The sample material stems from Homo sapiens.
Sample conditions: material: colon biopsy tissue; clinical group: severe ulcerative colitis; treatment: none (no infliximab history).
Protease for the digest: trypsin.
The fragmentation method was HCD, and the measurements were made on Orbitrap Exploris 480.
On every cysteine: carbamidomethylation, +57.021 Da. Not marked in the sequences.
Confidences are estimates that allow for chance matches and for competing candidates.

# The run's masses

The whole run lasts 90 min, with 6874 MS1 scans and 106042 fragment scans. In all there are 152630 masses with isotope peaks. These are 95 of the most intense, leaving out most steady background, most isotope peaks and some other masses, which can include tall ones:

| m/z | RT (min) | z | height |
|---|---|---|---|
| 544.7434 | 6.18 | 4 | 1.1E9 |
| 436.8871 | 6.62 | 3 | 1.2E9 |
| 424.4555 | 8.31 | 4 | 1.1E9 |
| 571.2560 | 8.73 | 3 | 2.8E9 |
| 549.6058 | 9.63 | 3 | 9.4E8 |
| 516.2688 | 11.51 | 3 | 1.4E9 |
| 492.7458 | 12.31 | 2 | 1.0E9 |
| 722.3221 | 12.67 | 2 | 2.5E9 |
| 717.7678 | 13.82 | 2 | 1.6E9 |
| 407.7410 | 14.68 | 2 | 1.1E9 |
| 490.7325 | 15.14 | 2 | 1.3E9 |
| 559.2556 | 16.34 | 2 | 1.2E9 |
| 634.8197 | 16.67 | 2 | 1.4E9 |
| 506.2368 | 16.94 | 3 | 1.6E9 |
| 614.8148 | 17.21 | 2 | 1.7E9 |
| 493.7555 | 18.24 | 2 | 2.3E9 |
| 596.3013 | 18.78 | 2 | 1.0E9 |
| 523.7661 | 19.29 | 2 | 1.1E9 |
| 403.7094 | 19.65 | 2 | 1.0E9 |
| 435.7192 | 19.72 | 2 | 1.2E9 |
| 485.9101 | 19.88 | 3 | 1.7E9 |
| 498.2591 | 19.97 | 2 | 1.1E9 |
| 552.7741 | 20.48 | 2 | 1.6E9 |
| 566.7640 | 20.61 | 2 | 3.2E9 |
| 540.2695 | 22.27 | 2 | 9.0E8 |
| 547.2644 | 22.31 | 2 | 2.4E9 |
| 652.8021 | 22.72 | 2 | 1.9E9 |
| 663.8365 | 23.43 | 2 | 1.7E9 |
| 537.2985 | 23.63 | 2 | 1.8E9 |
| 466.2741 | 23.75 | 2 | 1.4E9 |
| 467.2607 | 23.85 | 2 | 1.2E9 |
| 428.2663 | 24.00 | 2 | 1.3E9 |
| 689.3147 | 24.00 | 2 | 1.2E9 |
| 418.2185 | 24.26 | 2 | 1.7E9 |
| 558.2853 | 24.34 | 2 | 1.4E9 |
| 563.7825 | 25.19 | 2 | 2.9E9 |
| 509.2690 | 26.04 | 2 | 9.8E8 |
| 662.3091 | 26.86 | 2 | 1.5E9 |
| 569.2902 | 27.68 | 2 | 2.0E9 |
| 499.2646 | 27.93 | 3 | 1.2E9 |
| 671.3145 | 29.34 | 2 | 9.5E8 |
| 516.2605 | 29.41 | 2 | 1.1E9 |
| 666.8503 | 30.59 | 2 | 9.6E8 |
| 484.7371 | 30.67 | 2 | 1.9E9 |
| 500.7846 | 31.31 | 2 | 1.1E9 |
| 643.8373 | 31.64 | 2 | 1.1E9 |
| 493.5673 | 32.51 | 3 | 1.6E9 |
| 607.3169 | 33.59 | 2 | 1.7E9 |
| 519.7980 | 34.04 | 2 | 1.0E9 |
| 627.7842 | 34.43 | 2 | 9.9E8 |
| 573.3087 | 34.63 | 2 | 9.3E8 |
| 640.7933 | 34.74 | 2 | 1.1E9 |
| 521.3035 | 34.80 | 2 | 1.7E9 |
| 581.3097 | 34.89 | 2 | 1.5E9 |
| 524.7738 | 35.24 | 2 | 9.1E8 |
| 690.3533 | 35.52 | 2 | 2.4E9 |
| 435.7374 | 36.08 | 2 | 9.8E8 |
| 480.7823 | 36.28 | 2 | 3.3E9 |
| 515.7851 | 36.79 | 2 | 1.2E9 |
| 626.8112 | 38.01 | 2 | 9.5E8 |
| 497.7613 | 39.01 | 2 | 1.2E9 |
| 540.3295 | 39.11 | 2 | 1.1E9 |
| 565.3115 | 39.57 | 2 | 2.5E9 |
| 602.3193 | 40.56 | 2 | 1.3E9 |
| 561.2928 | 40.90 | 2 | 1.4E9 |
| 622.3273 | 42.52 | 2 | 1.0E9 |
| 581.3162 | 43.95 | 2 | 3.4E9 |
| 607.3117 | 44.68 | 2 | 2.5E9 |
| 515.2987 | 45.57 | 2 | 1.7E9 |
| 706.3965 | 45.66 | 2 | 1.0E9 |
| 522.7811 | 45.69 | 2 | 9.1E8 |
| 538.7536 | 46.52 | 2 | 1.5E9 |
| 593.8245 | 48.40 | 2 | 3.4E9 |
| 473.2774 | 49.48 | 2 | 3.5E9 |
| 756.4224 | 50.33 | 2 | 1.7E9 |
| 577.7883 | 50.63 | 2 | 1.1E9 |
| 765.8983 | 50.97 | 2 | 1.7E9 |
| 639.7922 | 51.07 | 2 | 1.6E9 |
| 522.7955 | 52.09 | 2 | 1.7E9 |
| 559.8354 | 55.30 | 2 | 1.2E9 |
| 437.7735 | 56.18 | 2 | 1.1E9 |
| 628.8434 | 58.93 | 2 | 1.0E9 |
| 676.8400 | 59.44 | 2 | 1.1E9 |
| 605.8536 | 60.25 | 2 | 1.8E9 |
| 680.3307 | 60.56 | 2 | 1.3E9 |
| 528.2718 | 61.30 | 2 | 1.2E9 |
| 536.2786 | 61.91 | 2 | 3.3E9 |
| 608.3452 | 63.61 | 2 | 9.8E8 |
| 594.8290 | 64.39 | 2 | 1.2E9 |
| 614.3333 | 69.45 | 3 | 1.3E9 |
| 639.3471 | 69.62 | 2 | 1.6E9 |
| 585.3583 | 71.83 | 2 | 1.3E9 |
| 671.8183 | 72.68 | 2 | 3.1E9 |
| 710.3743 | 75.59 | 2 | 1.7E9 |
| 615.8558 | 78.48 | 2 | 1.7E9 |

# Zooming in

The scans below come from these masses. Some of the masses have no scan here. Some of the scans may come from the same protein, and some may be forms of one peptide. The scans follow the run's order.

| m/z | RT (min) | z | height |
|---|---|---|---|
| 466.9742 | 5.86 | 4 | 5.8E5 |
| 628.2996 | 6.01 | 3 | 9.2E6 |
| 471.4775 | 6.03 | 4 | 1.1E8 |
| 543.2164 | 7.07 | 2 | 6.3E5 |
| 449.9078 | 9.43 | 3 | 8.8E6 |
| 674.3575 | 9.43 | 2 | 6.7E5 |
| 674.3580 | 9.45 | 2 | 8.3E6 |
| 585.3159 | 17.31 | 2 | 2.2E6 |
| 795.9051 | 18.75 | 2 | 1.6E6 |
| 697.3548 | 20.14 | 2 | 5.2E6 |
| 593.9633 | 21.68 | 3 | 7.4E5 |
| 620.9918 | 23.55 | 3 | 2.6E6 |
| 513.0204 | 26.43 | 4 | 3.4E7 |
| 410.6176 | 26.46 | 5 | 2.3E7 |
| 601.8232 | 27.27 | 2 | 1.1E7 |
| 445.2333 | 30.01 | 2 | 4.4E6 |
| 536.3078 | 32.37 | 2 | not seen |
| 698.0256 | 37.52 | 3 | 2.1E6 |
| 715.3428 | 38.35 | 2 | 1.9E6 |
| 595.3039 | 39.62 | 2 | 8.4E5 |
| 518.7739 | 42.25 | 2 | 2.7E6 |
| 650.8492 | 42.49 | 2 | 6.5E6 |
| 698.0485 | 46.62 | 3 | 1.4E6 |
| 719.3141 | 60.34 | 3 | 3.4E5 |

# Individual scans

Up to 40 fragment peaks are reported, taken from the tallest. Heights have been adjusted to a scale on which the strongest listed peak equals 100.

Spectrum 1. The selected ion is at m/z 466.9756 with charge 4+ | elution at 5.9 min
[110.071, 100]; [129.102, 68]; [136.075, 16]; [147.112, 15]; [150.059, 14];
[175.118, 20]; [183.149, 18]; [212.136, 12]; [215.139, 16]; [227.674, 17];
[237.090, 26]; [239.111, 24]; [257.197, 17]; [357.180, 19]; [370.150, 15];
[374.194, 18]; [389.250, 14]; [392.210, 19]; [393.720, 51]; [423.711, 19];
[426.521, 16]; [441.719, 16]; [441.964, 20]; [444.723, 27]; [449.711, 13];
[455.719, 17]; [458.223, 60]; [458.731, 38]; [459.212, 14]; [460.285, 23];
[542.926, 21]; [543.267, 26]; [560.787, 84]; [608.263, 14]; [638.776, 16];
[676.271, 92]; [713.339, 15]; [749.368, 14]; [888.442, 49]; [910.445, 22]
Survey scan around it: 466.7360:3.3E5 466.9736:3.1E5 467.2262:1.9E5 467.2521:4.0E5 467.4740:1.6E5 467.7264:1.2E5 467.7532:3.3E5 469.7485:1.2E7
Rank 1: THMTHHPISD(-h2o)HEATLR [40%]; THMTHHPIS(-h2o)DHEATLR [35%]; THMTHHPISDHE(-h2o)ATLR [15%]
Positional isomers that this scan does not fully resolve.
Explained peaks under the best match:
| m/z | ion |
|---|---|
| 110.071 | immonium H |
| 175.118 | y(1) |
| 239.111 | b(2) |
| 370.150 | b(3) |
| 374.194 | y(10)+++ |
| 389.250 | y(3) |
| 455.719 | y(8)++ |
| 460.285 | y(4) |
| 542.926 | y(14)+++ |
| 560.787 | y(10)++ |
| 608.263 | b(5) |
| 638.776 | b(11)++ |
| 910.445 | y(8) |

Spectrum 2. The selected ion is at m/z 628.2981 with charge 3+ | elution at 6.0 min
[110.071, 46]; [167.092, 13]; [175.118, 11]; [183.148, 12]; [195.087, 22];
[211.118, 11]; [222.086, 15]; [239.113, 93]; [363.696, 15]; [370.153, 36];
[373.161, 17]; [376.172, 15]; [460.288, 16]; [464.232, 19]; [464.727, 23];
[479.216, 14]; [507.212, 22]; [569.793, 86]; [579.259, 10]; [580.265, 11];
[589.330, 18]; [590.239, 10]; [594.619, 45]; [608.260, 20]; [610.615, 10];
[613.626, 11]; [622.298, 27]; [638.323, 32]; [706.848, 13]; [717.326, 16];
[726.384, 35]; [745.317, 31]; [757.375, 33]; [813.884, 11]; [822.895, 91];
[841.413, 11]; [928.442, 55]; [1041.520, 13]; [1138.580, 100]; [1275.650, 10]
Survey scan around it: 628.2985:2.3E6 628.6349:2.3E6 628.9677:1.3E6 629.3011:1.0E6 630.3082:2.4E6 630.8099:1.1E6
Rank 1: THMTHHPISDHEATLR [90%]
Explained peaks:
| m/z | ion |
|---|---|
| 110.071 | immonium H |
| 175.118 | y(1) |
| 211.118 | a(2) |
| 239.113 | b(2) |
| 363.696 | y(6)++ |
| 370.153 | b(3) |
| 373.161 | b(6)++ |
| 376.172 | internal-THH |
| 460.288 | y(4) |
| 464.727 | y(8)++ |
| 507.212 | internal-HMTH |
| 569.793 | y(10)++ |
| 579.259 | b(10)++ |
| 580.265 | a(5) |
| 589.330 | y(5) |
| 594.619 | y(15)+++ |
| 608.260 | b(5) |
| 622.298 | precursor-H2O+++ |
| 638.323 | y(11)++ |
| 706.848 | y(12)++ |
| 717.326 | a(6) |
| 726.384 | y(6) |
| 745.317 | b(6) |
| 757.375 | y(13)++ |
| 813.884 | y(14)-H2O++ |
| 822.895 | y(14)++ |
| 841.413 | y(7) |
| 928.442 | y(8) |
| 1041.520 | y(9) |
| 1138.580 | y(10) |
| 1275.650 | y(11) |

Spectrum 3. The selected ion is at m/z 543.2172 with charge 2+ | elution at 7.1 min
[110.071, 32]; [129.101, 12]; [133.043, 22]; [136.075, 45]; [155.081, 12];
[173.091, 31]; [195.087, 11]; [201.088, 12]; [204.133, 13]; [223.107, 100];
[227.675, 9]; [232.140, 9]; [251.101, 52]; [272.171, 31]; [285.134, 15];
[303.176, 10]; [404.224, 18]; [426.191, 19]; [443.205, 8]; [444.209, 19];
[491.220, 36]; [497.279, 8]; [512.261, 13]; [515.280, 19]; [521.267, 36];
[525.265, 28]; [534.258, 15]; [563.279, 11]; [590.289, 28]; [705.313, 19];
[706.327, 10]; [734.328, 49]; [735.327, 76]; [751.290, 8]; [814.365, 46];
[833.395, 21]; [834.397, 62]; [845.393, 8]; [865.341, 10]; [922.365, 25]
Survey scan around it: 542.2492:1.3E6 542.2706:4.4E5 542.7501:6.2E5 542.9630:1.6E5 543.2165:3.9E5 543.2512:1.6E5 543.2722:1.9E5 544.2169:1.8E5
Rank 1: YGCDVGSDGR [99%]
Explained peaks:
| m/z | ion |
|---|---|
| 133.043 | immonium C(cam) |
| 136.075 | immonium Y |
| 232.140 | y(2) |
| 491.220 | y(5) |
| 590.289 | y(6) |
| 705.313 | y(7) |
| 865.341 | y(8) |
| 922.365 | y(9) |

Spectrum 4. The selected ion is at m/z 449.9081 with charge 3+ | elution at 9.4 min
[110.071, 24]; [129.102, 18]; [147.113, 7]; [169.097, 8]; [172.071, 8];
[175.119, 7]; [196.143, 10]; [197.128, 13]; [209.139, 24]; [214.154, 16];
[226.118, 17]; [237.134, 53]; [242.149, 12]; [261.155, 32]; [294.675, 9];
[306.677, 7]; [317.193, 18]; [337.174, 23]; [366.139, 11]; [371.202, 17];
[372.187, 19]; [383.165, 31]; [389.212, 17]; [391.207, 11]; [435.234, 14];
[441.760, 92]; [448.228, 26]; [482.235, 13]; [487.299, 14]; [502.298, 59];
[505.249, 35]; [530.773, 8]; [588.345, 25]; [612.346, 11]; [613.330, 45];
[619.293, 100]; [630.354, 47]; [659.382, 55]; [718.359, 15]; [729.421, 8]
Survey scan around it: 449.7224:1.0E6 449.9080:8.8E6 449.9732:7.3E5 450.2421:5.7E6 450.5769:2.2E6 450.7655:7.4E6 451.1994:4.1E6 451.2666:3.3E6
Rank 1: HVPGGGNVQIQNK [99%]
Explained peaks:
| m/z | ion |
|---|---|
| 110.071 | immonium H |
| 129.102 | y(1)-H2O |
| 147.113 | y(1) |
| 172.071 | internal-GN |
| 197.128 | internal-VP |
| 209.139 | a(2) |
| 214.154 | internal-QI-CO |
| 237.134 | b(2) |
| 242.149 | internal-QI |
| 261.155 | y(2) |
| 371.202 | y(3)-H2O |
| 372.187 | y(3)-NH3 |
| 383.165 | internal-PGGGN |
| 389.212 | y(3) |
| 391.207 | b(4) |
| 448.228 | b(5) |
| 482.235 | internal-PGGGNV |
| 502.298 | y(4) |
| 505.249 | b(6) |
| 613.330 | y(5)-NH3 |
| 619.293 | b(7) |
| 630.354 | y(5) |
| 718.359 | b(8) |
| 729.421 | y(6) |

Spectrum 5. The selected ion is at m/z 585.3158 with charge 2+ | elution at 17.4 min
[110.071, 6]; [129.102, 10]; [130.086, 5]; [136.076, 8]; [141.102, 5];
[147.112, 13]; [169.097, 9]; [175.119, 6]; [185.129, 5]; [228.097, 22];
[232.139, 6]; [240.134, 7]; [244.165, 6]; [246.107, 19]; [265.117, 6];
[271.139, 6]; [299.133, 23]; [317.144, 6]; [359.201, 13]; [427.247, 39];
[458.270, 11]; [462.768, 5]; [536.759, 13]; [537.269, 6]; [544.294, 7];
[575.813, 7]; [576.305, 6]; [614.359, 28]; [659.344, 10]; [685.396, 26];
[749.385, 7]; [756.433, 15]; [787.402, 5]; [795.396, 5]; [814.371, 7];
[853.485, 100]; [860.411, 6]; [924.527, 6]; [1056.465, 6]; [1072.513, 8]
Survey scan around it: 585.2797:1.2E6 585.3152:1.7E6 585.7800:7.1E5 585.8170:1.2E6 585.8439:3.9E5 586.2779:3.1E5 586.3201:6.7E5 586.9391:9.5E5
Rank 1: SGTAPAAGVVPSR [99%]
Explained peaks:
| m/z | ion |
|---|---|
| 141.102 | internal-AP-CO |
| 169.097 | internal-AP |
| 175.119 | y(1) |
| 228.097 | b(3)-H2O |
| 240.134 | internal-APA |
| 246.107 | b(3) |
| 299.133 | b(4)-H2O |
| 317.144 | b(4) |
| 359.201 | y(3) |
| 427.247 | y(9)++ |
| 458.270 | y(4) |
| 462.768 | y(10)++ |
| 576.305 | precursor-H2O++ |
| 614.359 | y(6) |
| 685.396 | y(7) |
| 756.433 | y(8) |
| 853.485 | y(9) |
| 924.527 | y(10) |

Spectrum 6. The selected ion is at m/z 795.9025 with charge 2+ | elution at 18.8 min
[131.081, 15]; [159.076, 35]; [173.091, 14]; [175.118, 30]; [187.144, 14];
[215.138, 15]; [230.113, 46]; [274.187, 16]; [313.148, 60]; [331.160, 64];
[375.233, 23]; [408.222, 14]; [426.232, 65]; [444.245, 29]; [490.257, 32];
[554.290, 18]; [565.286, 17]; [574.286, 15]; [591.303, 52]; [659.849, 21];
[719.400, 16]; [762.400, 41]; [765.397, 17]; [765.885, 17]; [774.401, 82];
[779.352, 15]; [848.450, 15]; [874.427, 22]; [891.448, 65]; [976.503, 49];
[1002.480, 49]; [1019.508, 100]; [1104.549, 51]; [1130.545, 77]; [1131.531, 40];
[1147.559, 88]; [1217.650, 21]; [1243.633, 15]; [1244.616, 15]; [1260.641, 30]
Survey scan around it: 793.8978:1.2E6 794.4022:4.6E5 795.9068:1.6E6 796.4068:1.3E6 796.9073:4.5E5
Rank 1: SAATLQQEK(carb)TDTVR [90%]
Explained peaks:
| m/z | ion |
|---|---|
| 131.081 | a(2) |
| 159.076 | b(2) |
| 173.091 | internal-AT |
| 175.118 | y(1) |
| 187.144 | internal-TL-CO |
| 215.138 | internal-TL |
| 230.113 | b(3) |
| 274.187 | y(2) |
| 313.148 | b(4)-H2O |
| 331.160 | b(4) |
| 375.233 | y(3) |
| 426.232 | b(5)-H2O |
| 444.245 | b(5) |
| 490.257 | y(4) |
| 554.290 | b(6)-H2O |
| 565.286 | y(9)-H2O++ |
| 574.286 | y(9)++ |
| 591.303 | y(5) |
| 762.400 | y(6) |
| 874.427 | y(7)-NH3 |
| 891.448 | y(7) |
| 1002.480 | y(8)-NH3 |
| 1019.508 | y(8) |
| 1130.545 | y(9)-NH3 |
| 1147.559 | y(9) |
| 1243.633 | y(10)-NH3 |
| 1260.641 | y(10) |

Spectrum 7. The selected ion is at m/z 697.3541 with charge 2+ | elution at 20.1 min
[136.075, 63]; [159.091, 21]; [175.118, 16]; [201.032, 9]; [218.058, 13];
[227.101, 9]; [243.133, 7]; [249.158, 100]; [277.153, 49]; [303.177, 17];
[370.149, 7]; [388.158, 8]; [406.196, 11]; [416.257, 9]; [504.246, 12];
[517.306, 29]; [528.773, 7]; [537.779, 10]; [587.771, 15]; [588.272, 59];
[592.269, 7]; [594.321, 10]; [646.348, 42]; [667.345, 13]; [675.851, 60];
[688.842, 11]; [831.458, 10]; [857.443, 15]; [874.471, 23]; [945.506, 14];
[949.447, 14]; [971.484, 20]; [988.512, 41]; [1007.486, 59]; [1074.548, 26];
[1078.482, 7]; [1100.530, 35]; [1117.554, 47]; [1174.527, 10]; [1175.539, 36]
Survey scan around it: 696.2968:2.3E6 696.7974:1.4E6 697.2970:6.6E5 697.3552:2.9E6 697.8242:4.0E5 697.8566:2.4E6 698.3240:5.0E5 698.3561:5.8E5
Rank 1: YLENGK(carb)ETLQR [90%]
Explained peaks:
| m/z | ion |
|---|---|
| 136.075 | immonium Y |
| 175.118 | y(1) |
| 243.133 | internal-LE |
| 249.158 | a(2) |
| 277.153 | b(2) |
| 303.177 | y(2) |
| 406.196 | b(3) |
| 416.257 | y(3) |
| 517.306 | y(4) |
| 646.348 | y(5) |
| 688.842 | precursor-NH3++ |
| 857.443 | y(7)-NH3 |
| 874.471 | y(7) |
| 971.484 | y(8)-NH3 |
| 988.512 | y(8) |
| 1100.530 | y(9)-NH3 |
| 1117.554 | y(9) |

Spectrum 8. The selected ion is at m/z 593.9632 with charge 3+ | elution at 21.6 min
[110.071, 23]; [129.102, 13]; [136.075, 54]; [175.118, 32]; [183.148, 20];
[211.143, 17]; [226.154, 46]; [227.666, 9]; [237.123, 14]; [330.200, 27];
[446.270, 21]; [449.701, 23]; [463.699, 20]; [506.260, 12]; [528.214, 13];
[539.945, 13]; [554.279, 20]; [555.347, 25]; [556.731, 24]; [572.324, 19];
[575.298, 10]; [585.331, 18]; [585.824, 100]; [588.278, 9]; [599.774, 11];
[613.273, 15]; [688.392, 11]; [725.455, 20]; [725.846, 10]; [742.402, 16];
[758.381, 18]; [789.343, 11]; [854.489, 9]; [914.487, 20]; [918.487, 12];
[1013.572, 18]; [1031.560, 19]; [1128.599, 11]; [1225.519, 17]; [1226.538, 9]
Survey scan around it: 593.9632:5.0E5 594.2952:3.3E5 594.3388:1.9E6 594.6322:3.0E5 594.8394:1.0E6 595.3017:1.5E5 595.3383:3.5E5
Rank 1: YTCHVQHEGLPKPLT [99%]
Explained peaks:
| m/z | ion |
|---|---|
| 110.071 | immonium H |
| 136.075 | immonium Y |
| 237.123 | a(2) |
| 330.200 | y(3) |
| 463.699 | b(7)++ |
| 528.214 | b(8)++ |
| 555.347 | y(5) |
| 556.731 | b(9)++ |
| 613.273 | b(10)++ |
| 725.455 | y(7) |
| 725.846 | b(12)++ |
| 758.381 | y(13)++ |
| 789.343 | b(6) |
| 854.489 | y(8) |
| 1225.519 | b(10) |

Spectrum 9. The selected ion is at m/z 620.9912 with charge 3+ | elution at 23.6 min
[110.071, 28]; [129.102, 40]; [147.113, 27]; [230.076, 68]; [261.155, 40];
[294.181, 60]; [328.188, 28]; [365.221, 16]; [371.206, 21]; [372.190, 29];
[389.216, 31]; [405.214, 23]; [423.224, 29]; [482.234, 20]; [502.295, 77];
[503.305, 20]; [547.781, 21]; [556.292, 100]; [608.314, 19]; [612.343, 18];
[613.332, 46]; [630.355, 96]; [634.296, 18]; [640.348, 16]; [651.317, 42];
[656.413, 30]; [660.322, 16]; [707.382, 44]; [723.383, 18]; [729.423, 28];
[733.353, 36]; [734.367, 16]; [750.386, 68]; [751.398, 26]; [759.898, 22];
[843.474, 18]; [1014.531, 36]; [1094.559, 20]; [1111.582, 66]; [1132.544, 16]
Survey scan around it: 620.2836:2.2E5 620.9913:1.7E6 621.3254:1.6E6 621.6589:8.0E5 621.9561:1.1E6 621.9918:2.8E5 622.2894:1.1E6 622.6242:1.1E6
Relative to scan 4, the neutral mass is about 513.25 Da heavier. Recurring here: that scan's y(1), y(2), y(3), y(4), y(5) and y(6). Shifted by that mass: that scan's b(2) to 750.386 (b(6) here), b(7) to 1132.544 (b(11) here).
Rank 1: DNIK(carb)HVPGGGNVQIQNK [90%]
Explained peaks:
| m/z | ion |
|---|---|
| 110.071 | immonium H |
| 129.102 | y(1)-H2O |
| 147.113 | y(1) |
| 230.076 | b(2) |
| 261.155 | y(2) |
| 365.221 | y(6)++ |
| 372.190 | y(3)-NH3 |
| 389.216 | y(3) |
| 482.234 | internal-PGGGNV |
| 502.295 | y(4) |
| 547.781 | y(11)-NH3++ |
| 556.292 | y(11)++ |
| 613.332 | y(5)-NH3 |
| 630.355 | y(5) |
| 634.296 | b(5)-NH3 |
| 651.317 | b(5) |
| 729.423 | y(6) |
| 733.353 | b(6)-NH3 |
| 750.386 | b(6) |
| 751.398 | y(14)-NH3++ |
| 759.898 | y(14)++ |
| 843.474 | y(7) |
| 1014.531 | y(10) |
| 1094.559 | y(11)-NH3 |
| 1111.582 | y(11) |
| 1132.544 | b(11) |

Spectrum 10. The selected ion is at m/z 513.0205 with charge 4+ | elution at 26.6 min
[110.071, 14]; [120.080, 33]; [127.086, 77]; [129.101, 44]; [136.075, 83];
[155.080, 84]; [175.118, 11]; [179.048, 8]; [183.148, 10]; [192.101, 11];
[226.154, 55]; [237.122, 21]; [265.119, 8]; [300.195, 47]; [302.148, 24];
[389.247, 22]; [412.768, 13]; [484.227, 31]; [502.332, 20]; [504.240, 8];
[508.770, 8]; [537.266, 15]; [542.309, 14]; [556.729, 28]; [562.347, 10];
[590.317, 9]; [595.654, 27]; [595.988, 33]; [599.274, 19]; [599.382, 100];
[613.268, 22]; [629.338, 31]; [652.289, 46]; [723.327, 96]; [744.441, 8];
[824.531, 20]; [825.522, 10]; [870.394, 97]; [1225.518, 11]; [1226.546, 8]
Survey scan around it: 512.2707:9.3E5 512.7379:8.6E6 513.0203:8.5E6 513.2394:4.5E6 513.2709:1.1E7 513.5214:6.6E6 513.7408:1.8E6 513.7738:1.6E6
Compared with scan 8, this peptide measures about 269.19 Da heavier. The peaks in common include that scan's b(9)++, b(10) and b(10)++. Moved by the same mass: scan 8's y(3) to 599.382 (y(5) here), y(5) to 824.531 (y(7) here).
Rank 1: YTCHVQHEGLPKPLTLR [99%]
Explained peaks:
| m/z | ion |
|---|---|
| 110.071 | immonium H |
| 136.075 | immonium Y |
| 175.118 | y(1) |
| 226.154 | internal-PK |
| 237.122 | a(2) |
| 265.119 | b(2) |
| 300.195 | y(5)++ |
| 389.247 | y(3) |
| 412.768 | y(7)++ |
| 484.227 | b(12)+++ |
| 502.332 | y(4) |
| 508.770 | precursor-NH3++++ |
| 542.309 | y(14)+++ |
| 556.729 | b(9)++ |
| 562.347 | y(10)++ |
| 595.654 | y(15)+++ |
| 595.988 | y(15)+++ 13C |
| 599.382 | y(5) |
| 613.268 | b(10)++ |
| 629.338 | y(16)+++ |
| 744.441 | y(13)++ |
| 824.531 | y(7) |
| 1225.518 | b(10) |
Likely interfering peptide: GPFADENFK (2+), giving b(2) 155.080, b(3) 302.148, y(4) 537.266, y(5) 652.289, y(6) 723.327, y(7) 870.394

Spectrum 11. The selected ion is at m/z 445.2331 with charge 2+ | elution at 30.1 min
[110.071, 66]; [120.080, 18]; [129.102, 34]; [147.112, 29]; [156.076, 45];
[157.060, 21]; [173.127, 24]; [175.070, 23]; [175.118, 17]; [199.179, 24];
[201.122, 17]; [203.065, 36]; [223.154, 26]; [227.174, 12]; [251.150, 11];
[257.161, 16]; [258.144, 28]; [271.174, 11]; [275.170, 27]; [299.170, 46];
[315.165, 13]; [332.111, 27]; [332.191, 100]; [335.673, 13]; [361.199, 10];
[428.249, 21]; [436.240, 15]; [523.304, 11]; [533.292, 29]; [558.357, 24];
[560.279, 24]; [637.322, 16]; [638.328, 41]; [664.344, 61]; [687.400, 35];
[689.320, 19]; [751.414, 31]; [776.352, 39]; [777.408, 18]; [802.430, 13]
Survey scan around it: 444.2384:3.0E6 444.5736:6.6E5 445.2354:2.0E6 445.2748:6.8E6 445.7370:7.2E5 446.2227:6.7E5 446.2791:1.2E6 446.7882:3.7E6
Rank 1: SDELGLQK [98%]
Explained peaks:
| m/z | ion |
|---|---|
| 129.102 | y(1)-H2O |
| 147.112 | y(1) |
| 175.070 | a(2) |
| 203.065 | b(2) |
| 257.161 | y(2)-H2O |
| 258.144 | y(2)-NH3 |
| 275.170 | y(2) |
| 299.170 | internal-GLQ |
| 428.249 | y(4)-NH3 |
| 558.357 | y(5) |
| 687.400 | y(6) |
| 802.430 | y(7) |

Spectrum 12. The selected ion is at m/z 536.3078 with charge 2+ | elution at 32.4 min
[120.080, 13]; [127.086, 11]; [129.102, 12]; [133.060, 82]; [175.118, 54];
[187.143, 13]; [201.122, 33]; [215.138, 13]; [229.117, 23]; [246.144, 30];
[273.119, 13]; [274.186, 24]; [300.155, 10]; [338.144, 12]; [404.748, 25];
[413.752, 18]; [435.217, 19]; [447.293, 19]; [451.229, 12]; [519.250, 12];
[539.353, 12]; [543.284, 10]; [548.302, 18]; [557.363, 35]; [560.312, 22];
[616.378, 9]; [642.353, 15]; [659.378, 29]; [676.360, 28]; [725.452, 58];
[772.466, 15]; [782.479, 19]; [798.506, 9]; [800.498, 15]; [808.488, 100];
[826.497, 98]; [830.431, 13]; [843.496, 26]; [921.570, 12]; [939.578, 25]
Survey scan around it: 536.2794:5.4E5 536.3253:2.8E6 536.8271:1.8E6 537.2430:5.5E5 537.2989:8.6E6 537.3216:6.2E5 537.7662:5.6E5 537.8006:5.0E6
Rank 1: EVALVK(carb)DVR [90%]
Explained peaks:
| m/z | ion |
|---|---|
| 175.118 | y(1) |
| 201.122 | a(2) |
| 229.117 | b(2) |
| 274.186 | y(2) |
| 300.155 | b(3) |
| 543.284 | y(4)-NH3 |
| 560.312 | y(4) |
| 642.353 | y(5)-NH3 |
| 659.378 | y(5) |
| 772.466 | y(6) |
| 843.496 | y(7) |

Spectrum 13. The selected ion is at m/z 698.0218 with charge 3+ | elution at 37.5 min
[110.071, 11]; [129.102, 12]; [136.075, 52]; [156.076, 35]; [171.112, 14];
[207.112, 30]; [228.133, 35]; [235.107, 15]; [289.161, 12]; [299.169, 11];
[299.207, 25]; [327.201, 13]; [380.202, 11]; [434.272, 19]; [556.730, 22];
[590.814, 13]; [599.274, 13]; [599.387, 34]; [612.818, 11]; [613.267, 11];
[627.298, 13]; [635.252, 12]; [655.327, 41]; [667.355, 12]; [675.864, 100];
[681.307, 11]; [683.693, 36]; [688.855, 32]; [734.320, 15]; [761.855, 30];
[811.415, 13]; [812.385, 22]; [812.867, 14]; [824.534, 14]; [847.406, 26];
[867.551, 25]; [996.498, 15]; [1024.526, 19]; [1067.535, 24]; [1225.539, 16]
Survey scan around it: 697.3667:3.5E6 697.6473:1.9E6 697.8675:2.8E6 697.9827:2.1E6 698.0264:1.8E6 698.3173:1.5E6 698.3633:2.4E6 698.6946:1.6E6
Rank 1: YTCHVQHEGLPK(carb)PLTLR [35%]
Explained peaks:
| m/z | ion |
|---|---|
| 110.071 | immonium H |
| 136.075 | immonium Y |
| 434.272 | y(7)++ |
| 556.730 | b(9)++ |
| 599.387 | y(5) |
| 613.267 | b(10)++ |
| 1225.539 | b(10) |

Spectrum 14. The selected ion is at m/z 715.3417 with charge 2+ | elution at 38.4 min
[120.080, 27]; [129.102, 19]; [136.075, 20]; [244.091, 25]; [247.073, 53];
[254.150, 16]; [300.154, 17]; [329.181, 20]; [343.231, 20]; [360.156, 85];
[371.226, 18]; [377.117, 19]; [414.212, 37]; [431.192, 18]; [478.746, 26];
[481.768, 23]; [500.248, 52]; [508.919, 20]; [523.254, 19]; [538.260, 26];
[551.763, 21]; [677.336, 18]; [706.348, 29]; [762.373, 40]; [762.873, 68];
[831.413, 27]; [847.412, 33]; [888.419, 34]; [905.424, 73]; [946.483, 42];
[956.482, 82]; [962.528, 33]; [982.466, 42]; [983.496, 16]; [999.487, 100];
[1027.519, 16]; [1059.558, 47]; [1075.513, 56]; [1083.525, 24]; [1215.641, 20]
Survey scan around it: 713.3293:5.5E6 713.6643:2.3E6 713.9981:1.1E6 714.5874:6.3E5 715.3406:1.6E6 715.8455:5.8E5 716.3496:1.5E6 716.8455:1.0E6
Rank 1: MDLAPSK(carb)DMGPPK [30%]; MDLAPSKDMGPPK(carb) [5%]
Positional isomers that this scan does not fully resolve.
Explained peaks under the best match:
| m/z | ion |
|---|---|
| 129.102 | y(1)-H2O |
| 247.073 | b(2) |
| 300.154 | internal-DLA |
| 360.156 | b(3) |
| 431.192 | b(4) |
| 500.248 | y(9)++ |
| 982.466 | y(9)-NH3 |
| 999.487 | y(9) |

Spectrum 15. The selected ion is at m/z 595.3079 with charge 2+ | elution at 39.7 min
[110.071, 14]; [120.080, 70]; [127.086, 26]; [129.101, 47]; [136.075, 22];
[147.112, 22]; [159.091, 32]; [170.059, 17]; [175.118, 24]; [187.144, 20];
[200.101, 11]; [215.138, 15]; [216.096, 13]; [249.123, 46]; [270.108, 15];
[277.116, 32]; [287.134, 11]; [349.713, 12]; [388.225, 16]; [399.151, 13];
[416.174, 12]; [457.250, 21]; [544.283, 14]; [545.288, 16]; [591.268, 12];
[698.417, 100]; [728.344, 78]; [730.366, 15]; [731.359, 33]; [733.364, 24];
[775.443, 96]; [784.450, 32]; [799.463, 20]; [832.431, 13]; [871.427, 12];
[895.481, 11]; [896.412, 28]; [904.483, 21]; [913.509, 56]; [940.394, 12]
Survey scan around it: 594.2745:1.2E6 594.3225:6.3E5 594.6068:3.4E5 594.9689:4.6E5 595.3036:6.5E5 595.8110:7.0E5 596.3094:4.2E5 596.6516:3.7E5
Rank 1: FENTPEIAIR [90%]
Explained peaks:
| m/z | ion |
|---|---|
| 120.080 | immonium F |
| 175.118 | y(1) |
| 249.123 | a(2) |
| 277.116 | b(2) |
| 349.713 | y(6)++ |
| 457.250 | y(8)++ |
| 698.417 | y(6) |
| 799.463 | y(7) |
| 913.509 | y(8) |

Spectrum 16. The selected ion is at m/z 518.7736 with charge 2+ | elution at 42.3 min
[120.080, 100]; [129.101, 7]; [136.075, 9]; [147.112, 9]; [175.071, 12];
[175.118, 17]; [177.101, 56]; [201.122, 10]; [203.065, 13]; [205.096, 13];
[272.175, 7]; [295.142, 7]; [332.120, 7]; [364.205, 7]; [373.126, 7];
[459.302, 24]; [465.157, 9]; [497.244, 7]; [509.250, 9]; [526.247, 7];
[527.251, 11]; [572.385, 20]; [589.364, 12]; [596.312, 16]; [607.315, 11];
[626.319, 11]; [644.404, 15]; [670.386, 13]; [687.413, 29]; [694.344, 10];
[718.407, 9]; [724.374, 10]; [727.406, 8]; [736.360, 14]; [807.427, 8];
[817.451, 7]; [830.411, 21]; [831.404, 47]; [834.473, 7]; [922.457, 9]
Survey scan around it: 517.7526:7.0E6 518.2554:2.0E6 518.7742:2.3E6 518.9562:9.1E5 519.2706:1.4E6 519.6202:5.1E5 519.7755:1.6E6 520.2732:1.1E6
Rank 1: DSFDIIK(carb)R [90%]
Explained peaks:
| m/z | ion |
|---|---|
| 120.080 | immonium F |
| 175.071 | a(2) |
| 175.118 | y(1) |
| 203.065 | b(2) |
| 332.120 | b(3)-H2O |
| 459.302 | y(3) |
| 465.157 | b(4) |
| 572.385 | y(4) |
| 670.386 | y(5)-NH3 |
| 687.413 | y(5) |
| 817.451 | y(6)-NH3 |
| 834.473 | y(6) |

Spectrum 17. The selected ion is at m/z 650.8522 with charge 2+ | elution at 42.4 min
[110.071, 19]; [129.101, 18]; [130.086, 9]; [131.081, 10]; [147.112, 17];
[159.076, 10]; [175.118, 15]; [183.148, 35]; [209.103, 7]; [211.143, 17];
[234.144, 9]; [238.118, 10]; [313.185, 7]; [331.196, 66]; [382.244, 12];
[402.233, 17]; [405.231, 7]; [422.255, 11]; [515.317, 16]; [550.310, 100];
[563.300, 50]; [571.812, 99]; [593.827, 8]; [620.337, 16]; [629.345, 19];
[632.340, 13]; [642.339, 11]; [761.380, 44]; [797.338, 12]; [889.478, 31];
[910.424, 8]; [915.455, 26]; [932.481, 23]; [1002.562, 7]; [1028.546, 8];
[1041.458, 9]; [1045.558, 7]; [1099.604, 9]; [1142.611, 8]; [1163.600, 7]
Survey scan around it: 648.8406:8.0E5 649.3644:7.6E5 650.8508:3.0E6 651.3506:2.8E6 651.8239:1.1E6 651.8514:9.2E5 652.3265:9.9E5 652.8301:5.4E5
Rank 1: ASPIK(carb)MDLAPSK [90%]
Explained peaks:
| m/z | ion |
|---|---|
| 129.101 | y(1)-H2O |
| 130.086 | y(1)-NH3 |
| 131.081 | a(2) |
| 147.112 | y(1) |
| 159.076 | b(2) |
| 183.148 | internal-PI-CO |
| 211.143 | internal-PI |
| 234.144 | y(2) |
| 238.118 | b(3)-H2O |
| 313.185 | y(3)-H2O |
| 331.196 | y(3) |
| 382.244 | internal-PIK(carb) |
| 402.233 | y(4) |
| 515.317 | y(5) |
| 563.300 | y(10)-NH3++ |
| 571.812 | y(10)++ |
| 642.339 | precursor-NH3++ |
| 761.380 | y(7) |
| 915.455 | y(8)-NH3 |
| 932.481 | y(8) |
| 1028.546 | y(9)-NH3 |
| 1045.558 | y(9) |
| 1142.611 | y(10) |

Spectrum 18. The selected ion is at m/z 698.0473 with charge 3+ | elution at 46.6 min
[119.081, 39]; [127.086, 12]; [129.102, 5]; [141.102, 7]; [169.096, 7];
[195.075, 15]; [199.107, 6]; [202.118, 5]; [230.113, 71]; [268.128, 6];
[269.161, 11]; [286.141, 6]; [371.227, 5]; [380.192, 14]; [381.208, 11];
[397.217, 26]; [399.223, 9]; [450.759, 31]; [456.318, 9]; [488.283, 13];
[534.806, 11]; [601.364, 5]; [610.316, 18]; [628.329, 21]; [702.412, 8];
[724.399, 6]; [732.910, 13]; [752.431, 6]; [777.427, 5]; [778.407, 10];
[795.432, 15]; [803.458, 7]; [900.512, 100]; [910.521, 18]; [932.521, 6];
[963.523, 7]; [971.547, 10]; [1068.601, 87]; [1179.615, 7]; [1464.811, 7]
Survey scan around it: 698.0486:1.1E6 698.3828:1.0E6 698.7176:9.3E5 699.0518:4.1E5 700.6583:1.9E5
Rank 1: TQPTSLPK(carb)QPAPTTIGGLNK [40%]
Explained peaks:
| m/z | ion |
|---|---|
| 129.102 | y(1)-H2O |
| 141.102 | internal-PA-CO |
| 169.096 | internal-PA |
| 199.107 | internal-PT |
| 202.118 | a(2) |
| 230.113 | b(2) |
| 268.128 | internal-PTS-H2O |
| 269.161 | internal-PK(carb) |
| 286.141 | internal-PTS |
| 397.217 | internal-PK(carb)Q |
| 399.223 | internal-PTSL |
| 450.759 | y(9)++ |
| 488.283 | y(5) |
| 534.806 | y(11)++ |
| 601.364 | y(6) |
| 610.316 | b(6)-H2O |
| 628.329 | b(6) |
| 702.412 | y(7) |
| 724.399 | y(14)-NH3++ |
| 732.910 | y(14)++ |
| 803.458 | y(8) |
| 900.512 | y(9) |
| 971.547 | y(10) |
| 1068.601 | y(11) |
| 1464.811 | y(14) |

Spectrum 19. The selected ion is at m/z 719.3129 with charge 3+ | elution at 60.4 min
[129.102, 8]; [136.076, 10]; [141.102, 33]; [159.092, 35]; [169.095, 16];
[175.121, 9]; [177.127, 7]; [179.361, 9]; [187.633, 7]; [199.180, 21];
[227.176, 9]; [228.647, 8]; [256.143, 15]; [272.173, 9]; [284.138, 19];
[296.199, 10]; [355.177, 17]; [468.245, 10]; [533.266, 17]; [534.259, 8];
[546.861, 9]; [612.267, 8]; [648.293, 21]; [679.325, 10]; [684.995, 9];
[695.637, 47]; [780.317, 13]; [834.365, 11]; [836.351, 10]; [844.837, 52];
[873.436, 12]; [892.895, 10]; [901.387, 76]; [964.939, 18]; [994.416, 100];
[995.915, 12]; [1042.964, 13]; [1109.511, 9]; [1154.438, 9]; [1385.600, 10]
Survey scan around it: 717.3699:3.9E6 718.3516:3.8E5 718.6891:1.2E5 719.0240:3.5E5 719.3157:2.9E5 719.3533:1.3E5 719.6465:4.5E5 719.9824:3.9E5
Rank 1: APWIEQEGPEYWDQETR with a sodium ion in place of a proton (+21.982 Da) (unlocalised) [90%]
Explained peaks:
| m/z | ion |
|---|---|
| 136.076 | immonium Y |
| 141.102 | a(2) |
| 159.092 | immonium W |
| 169.095 | b(2) |
| 175.121 | y(1) |
| 256.143 | internal-PW-CO |
| 284.138 | internal-PW |
| 355.177 | b(3) |
| 533.266 | y(4) |
| 612.267 | y(9)++ |
| 648.293 | y(5) |
| 695.637 | y(16)+++ |
| 780.317 | y(12)++ |
| 834.365 | y(6) |
| 844.837 | y(13)++ |
| 901.387 | y(14)++ |
| 994.416 | y(15)++ |
| 1042.964 | y(16)++ |

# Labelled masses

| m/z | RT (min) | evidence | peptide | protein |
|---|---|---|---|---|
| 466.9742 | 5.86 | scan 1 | THMTHHPISD(-h2o)HEATLR (site uncertain) | HLA-A (or a close relative) |
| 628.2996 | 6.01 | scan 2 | THMTHHPISDHEATLR | HLA-A (or a close relative) |
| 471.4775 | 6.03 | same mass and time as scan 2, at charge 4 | THMTHHPISDHEATLR | HLA-A (or a close relative) |
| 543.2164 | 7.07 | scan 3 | YGCDVGSDGR | HLA-A |
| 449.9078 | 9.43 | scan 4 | HVPGGGNVQIQNK | MAP4 |
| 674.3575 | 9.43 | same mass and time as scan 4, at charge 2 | HVPGGGNVQIQNK | MAP4 |
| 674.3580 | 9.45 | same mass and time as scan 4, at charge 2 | HVPGGGNVQIQNK | MAP4 |
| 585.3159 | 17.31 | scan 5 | SGTAPAAGVVPSR | MAP4 |
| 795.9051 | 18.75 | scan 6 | SAATLQQEK(carb)TDTVR | FBLN1 |
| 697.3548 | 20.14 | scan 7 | YLENGK(carb)ETLQR | HLA-A (or a close relative) |
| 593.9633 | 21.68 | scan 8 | YTCHVQHEGLPKPLT | HLA-A (or a close relative) |
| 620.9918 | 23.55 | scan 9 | DNIK(carb)HVPGGGNVQIQNK | MAP4 |
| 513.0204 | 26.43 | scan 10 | YTCHVQHEGLPKPLTLR | HLA-A (or a close relative) |
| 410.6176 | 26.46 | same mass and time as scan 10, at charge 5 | YTCHVQHEGLPKPLTLR | HLA-A (or a close relative) |
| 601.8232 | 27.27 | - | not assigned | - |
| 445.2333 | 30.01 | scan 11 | SDELGLQK | RNF40 |
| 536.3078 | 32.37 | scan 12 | EVALVK(carb)DVR | MAP4 |
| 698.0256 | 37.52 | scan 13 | YTCHVQHEGLPK(carb)PLTLR (only a guess) | HLA-A (or a close relative), if the peptide is right |
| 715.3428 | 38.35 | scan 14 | MDLAPSK(carb)DMGPPK (only a guess) | MAP4, if the peptide is right |
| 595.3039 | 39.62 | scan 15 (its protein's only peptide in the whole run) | FENTPEIAIR | PLXND1 (rests on one peptide) |
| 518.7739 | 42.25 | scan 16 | DSFDIIK(carb)R | FBLN1 |
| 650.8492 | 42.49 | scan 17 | ASPIK(carb)MDLAPSK | MAP4 |
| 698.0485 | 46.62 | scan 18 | TQPTSLPK(carb)QPAPTTIGGLNK (only a guess) | MAP4, if the peptide is right |
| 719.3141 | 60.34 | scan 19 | APWIEQEGPEYWDQETR with a sodium ion in place of a proton (+21.982 Da); the site is not settled | HLA-A |

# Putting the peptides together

- Scans 1, 2, 3, 7, 8, 10 and 19: 6 peptides of HLA class I histocompatibility antigen, A alpha chain (HLA-A, P04439). These scans cover residues 73-89, 123-132, 195-205, 211-226 and 281-297 of its 365 residues. 4 of the peptides could also come from a close relative. Scan 13 may belong here too.
- Scans 4, 5, 9, 12 and 17: 5 peptides of Microtubule-associated protein 4 (MAP4, P27816). These scans cover residues 313-321, 357-368, 876-888 and 1012-1028 of its 1152 residues. Scans 14 and 18 may belong here too.
- Scans 6 and 16: 2 peptides of Fibulin-1 (FBLN1, P23142). These scans cover residues 563-576 and 643-650 of its 703 residues.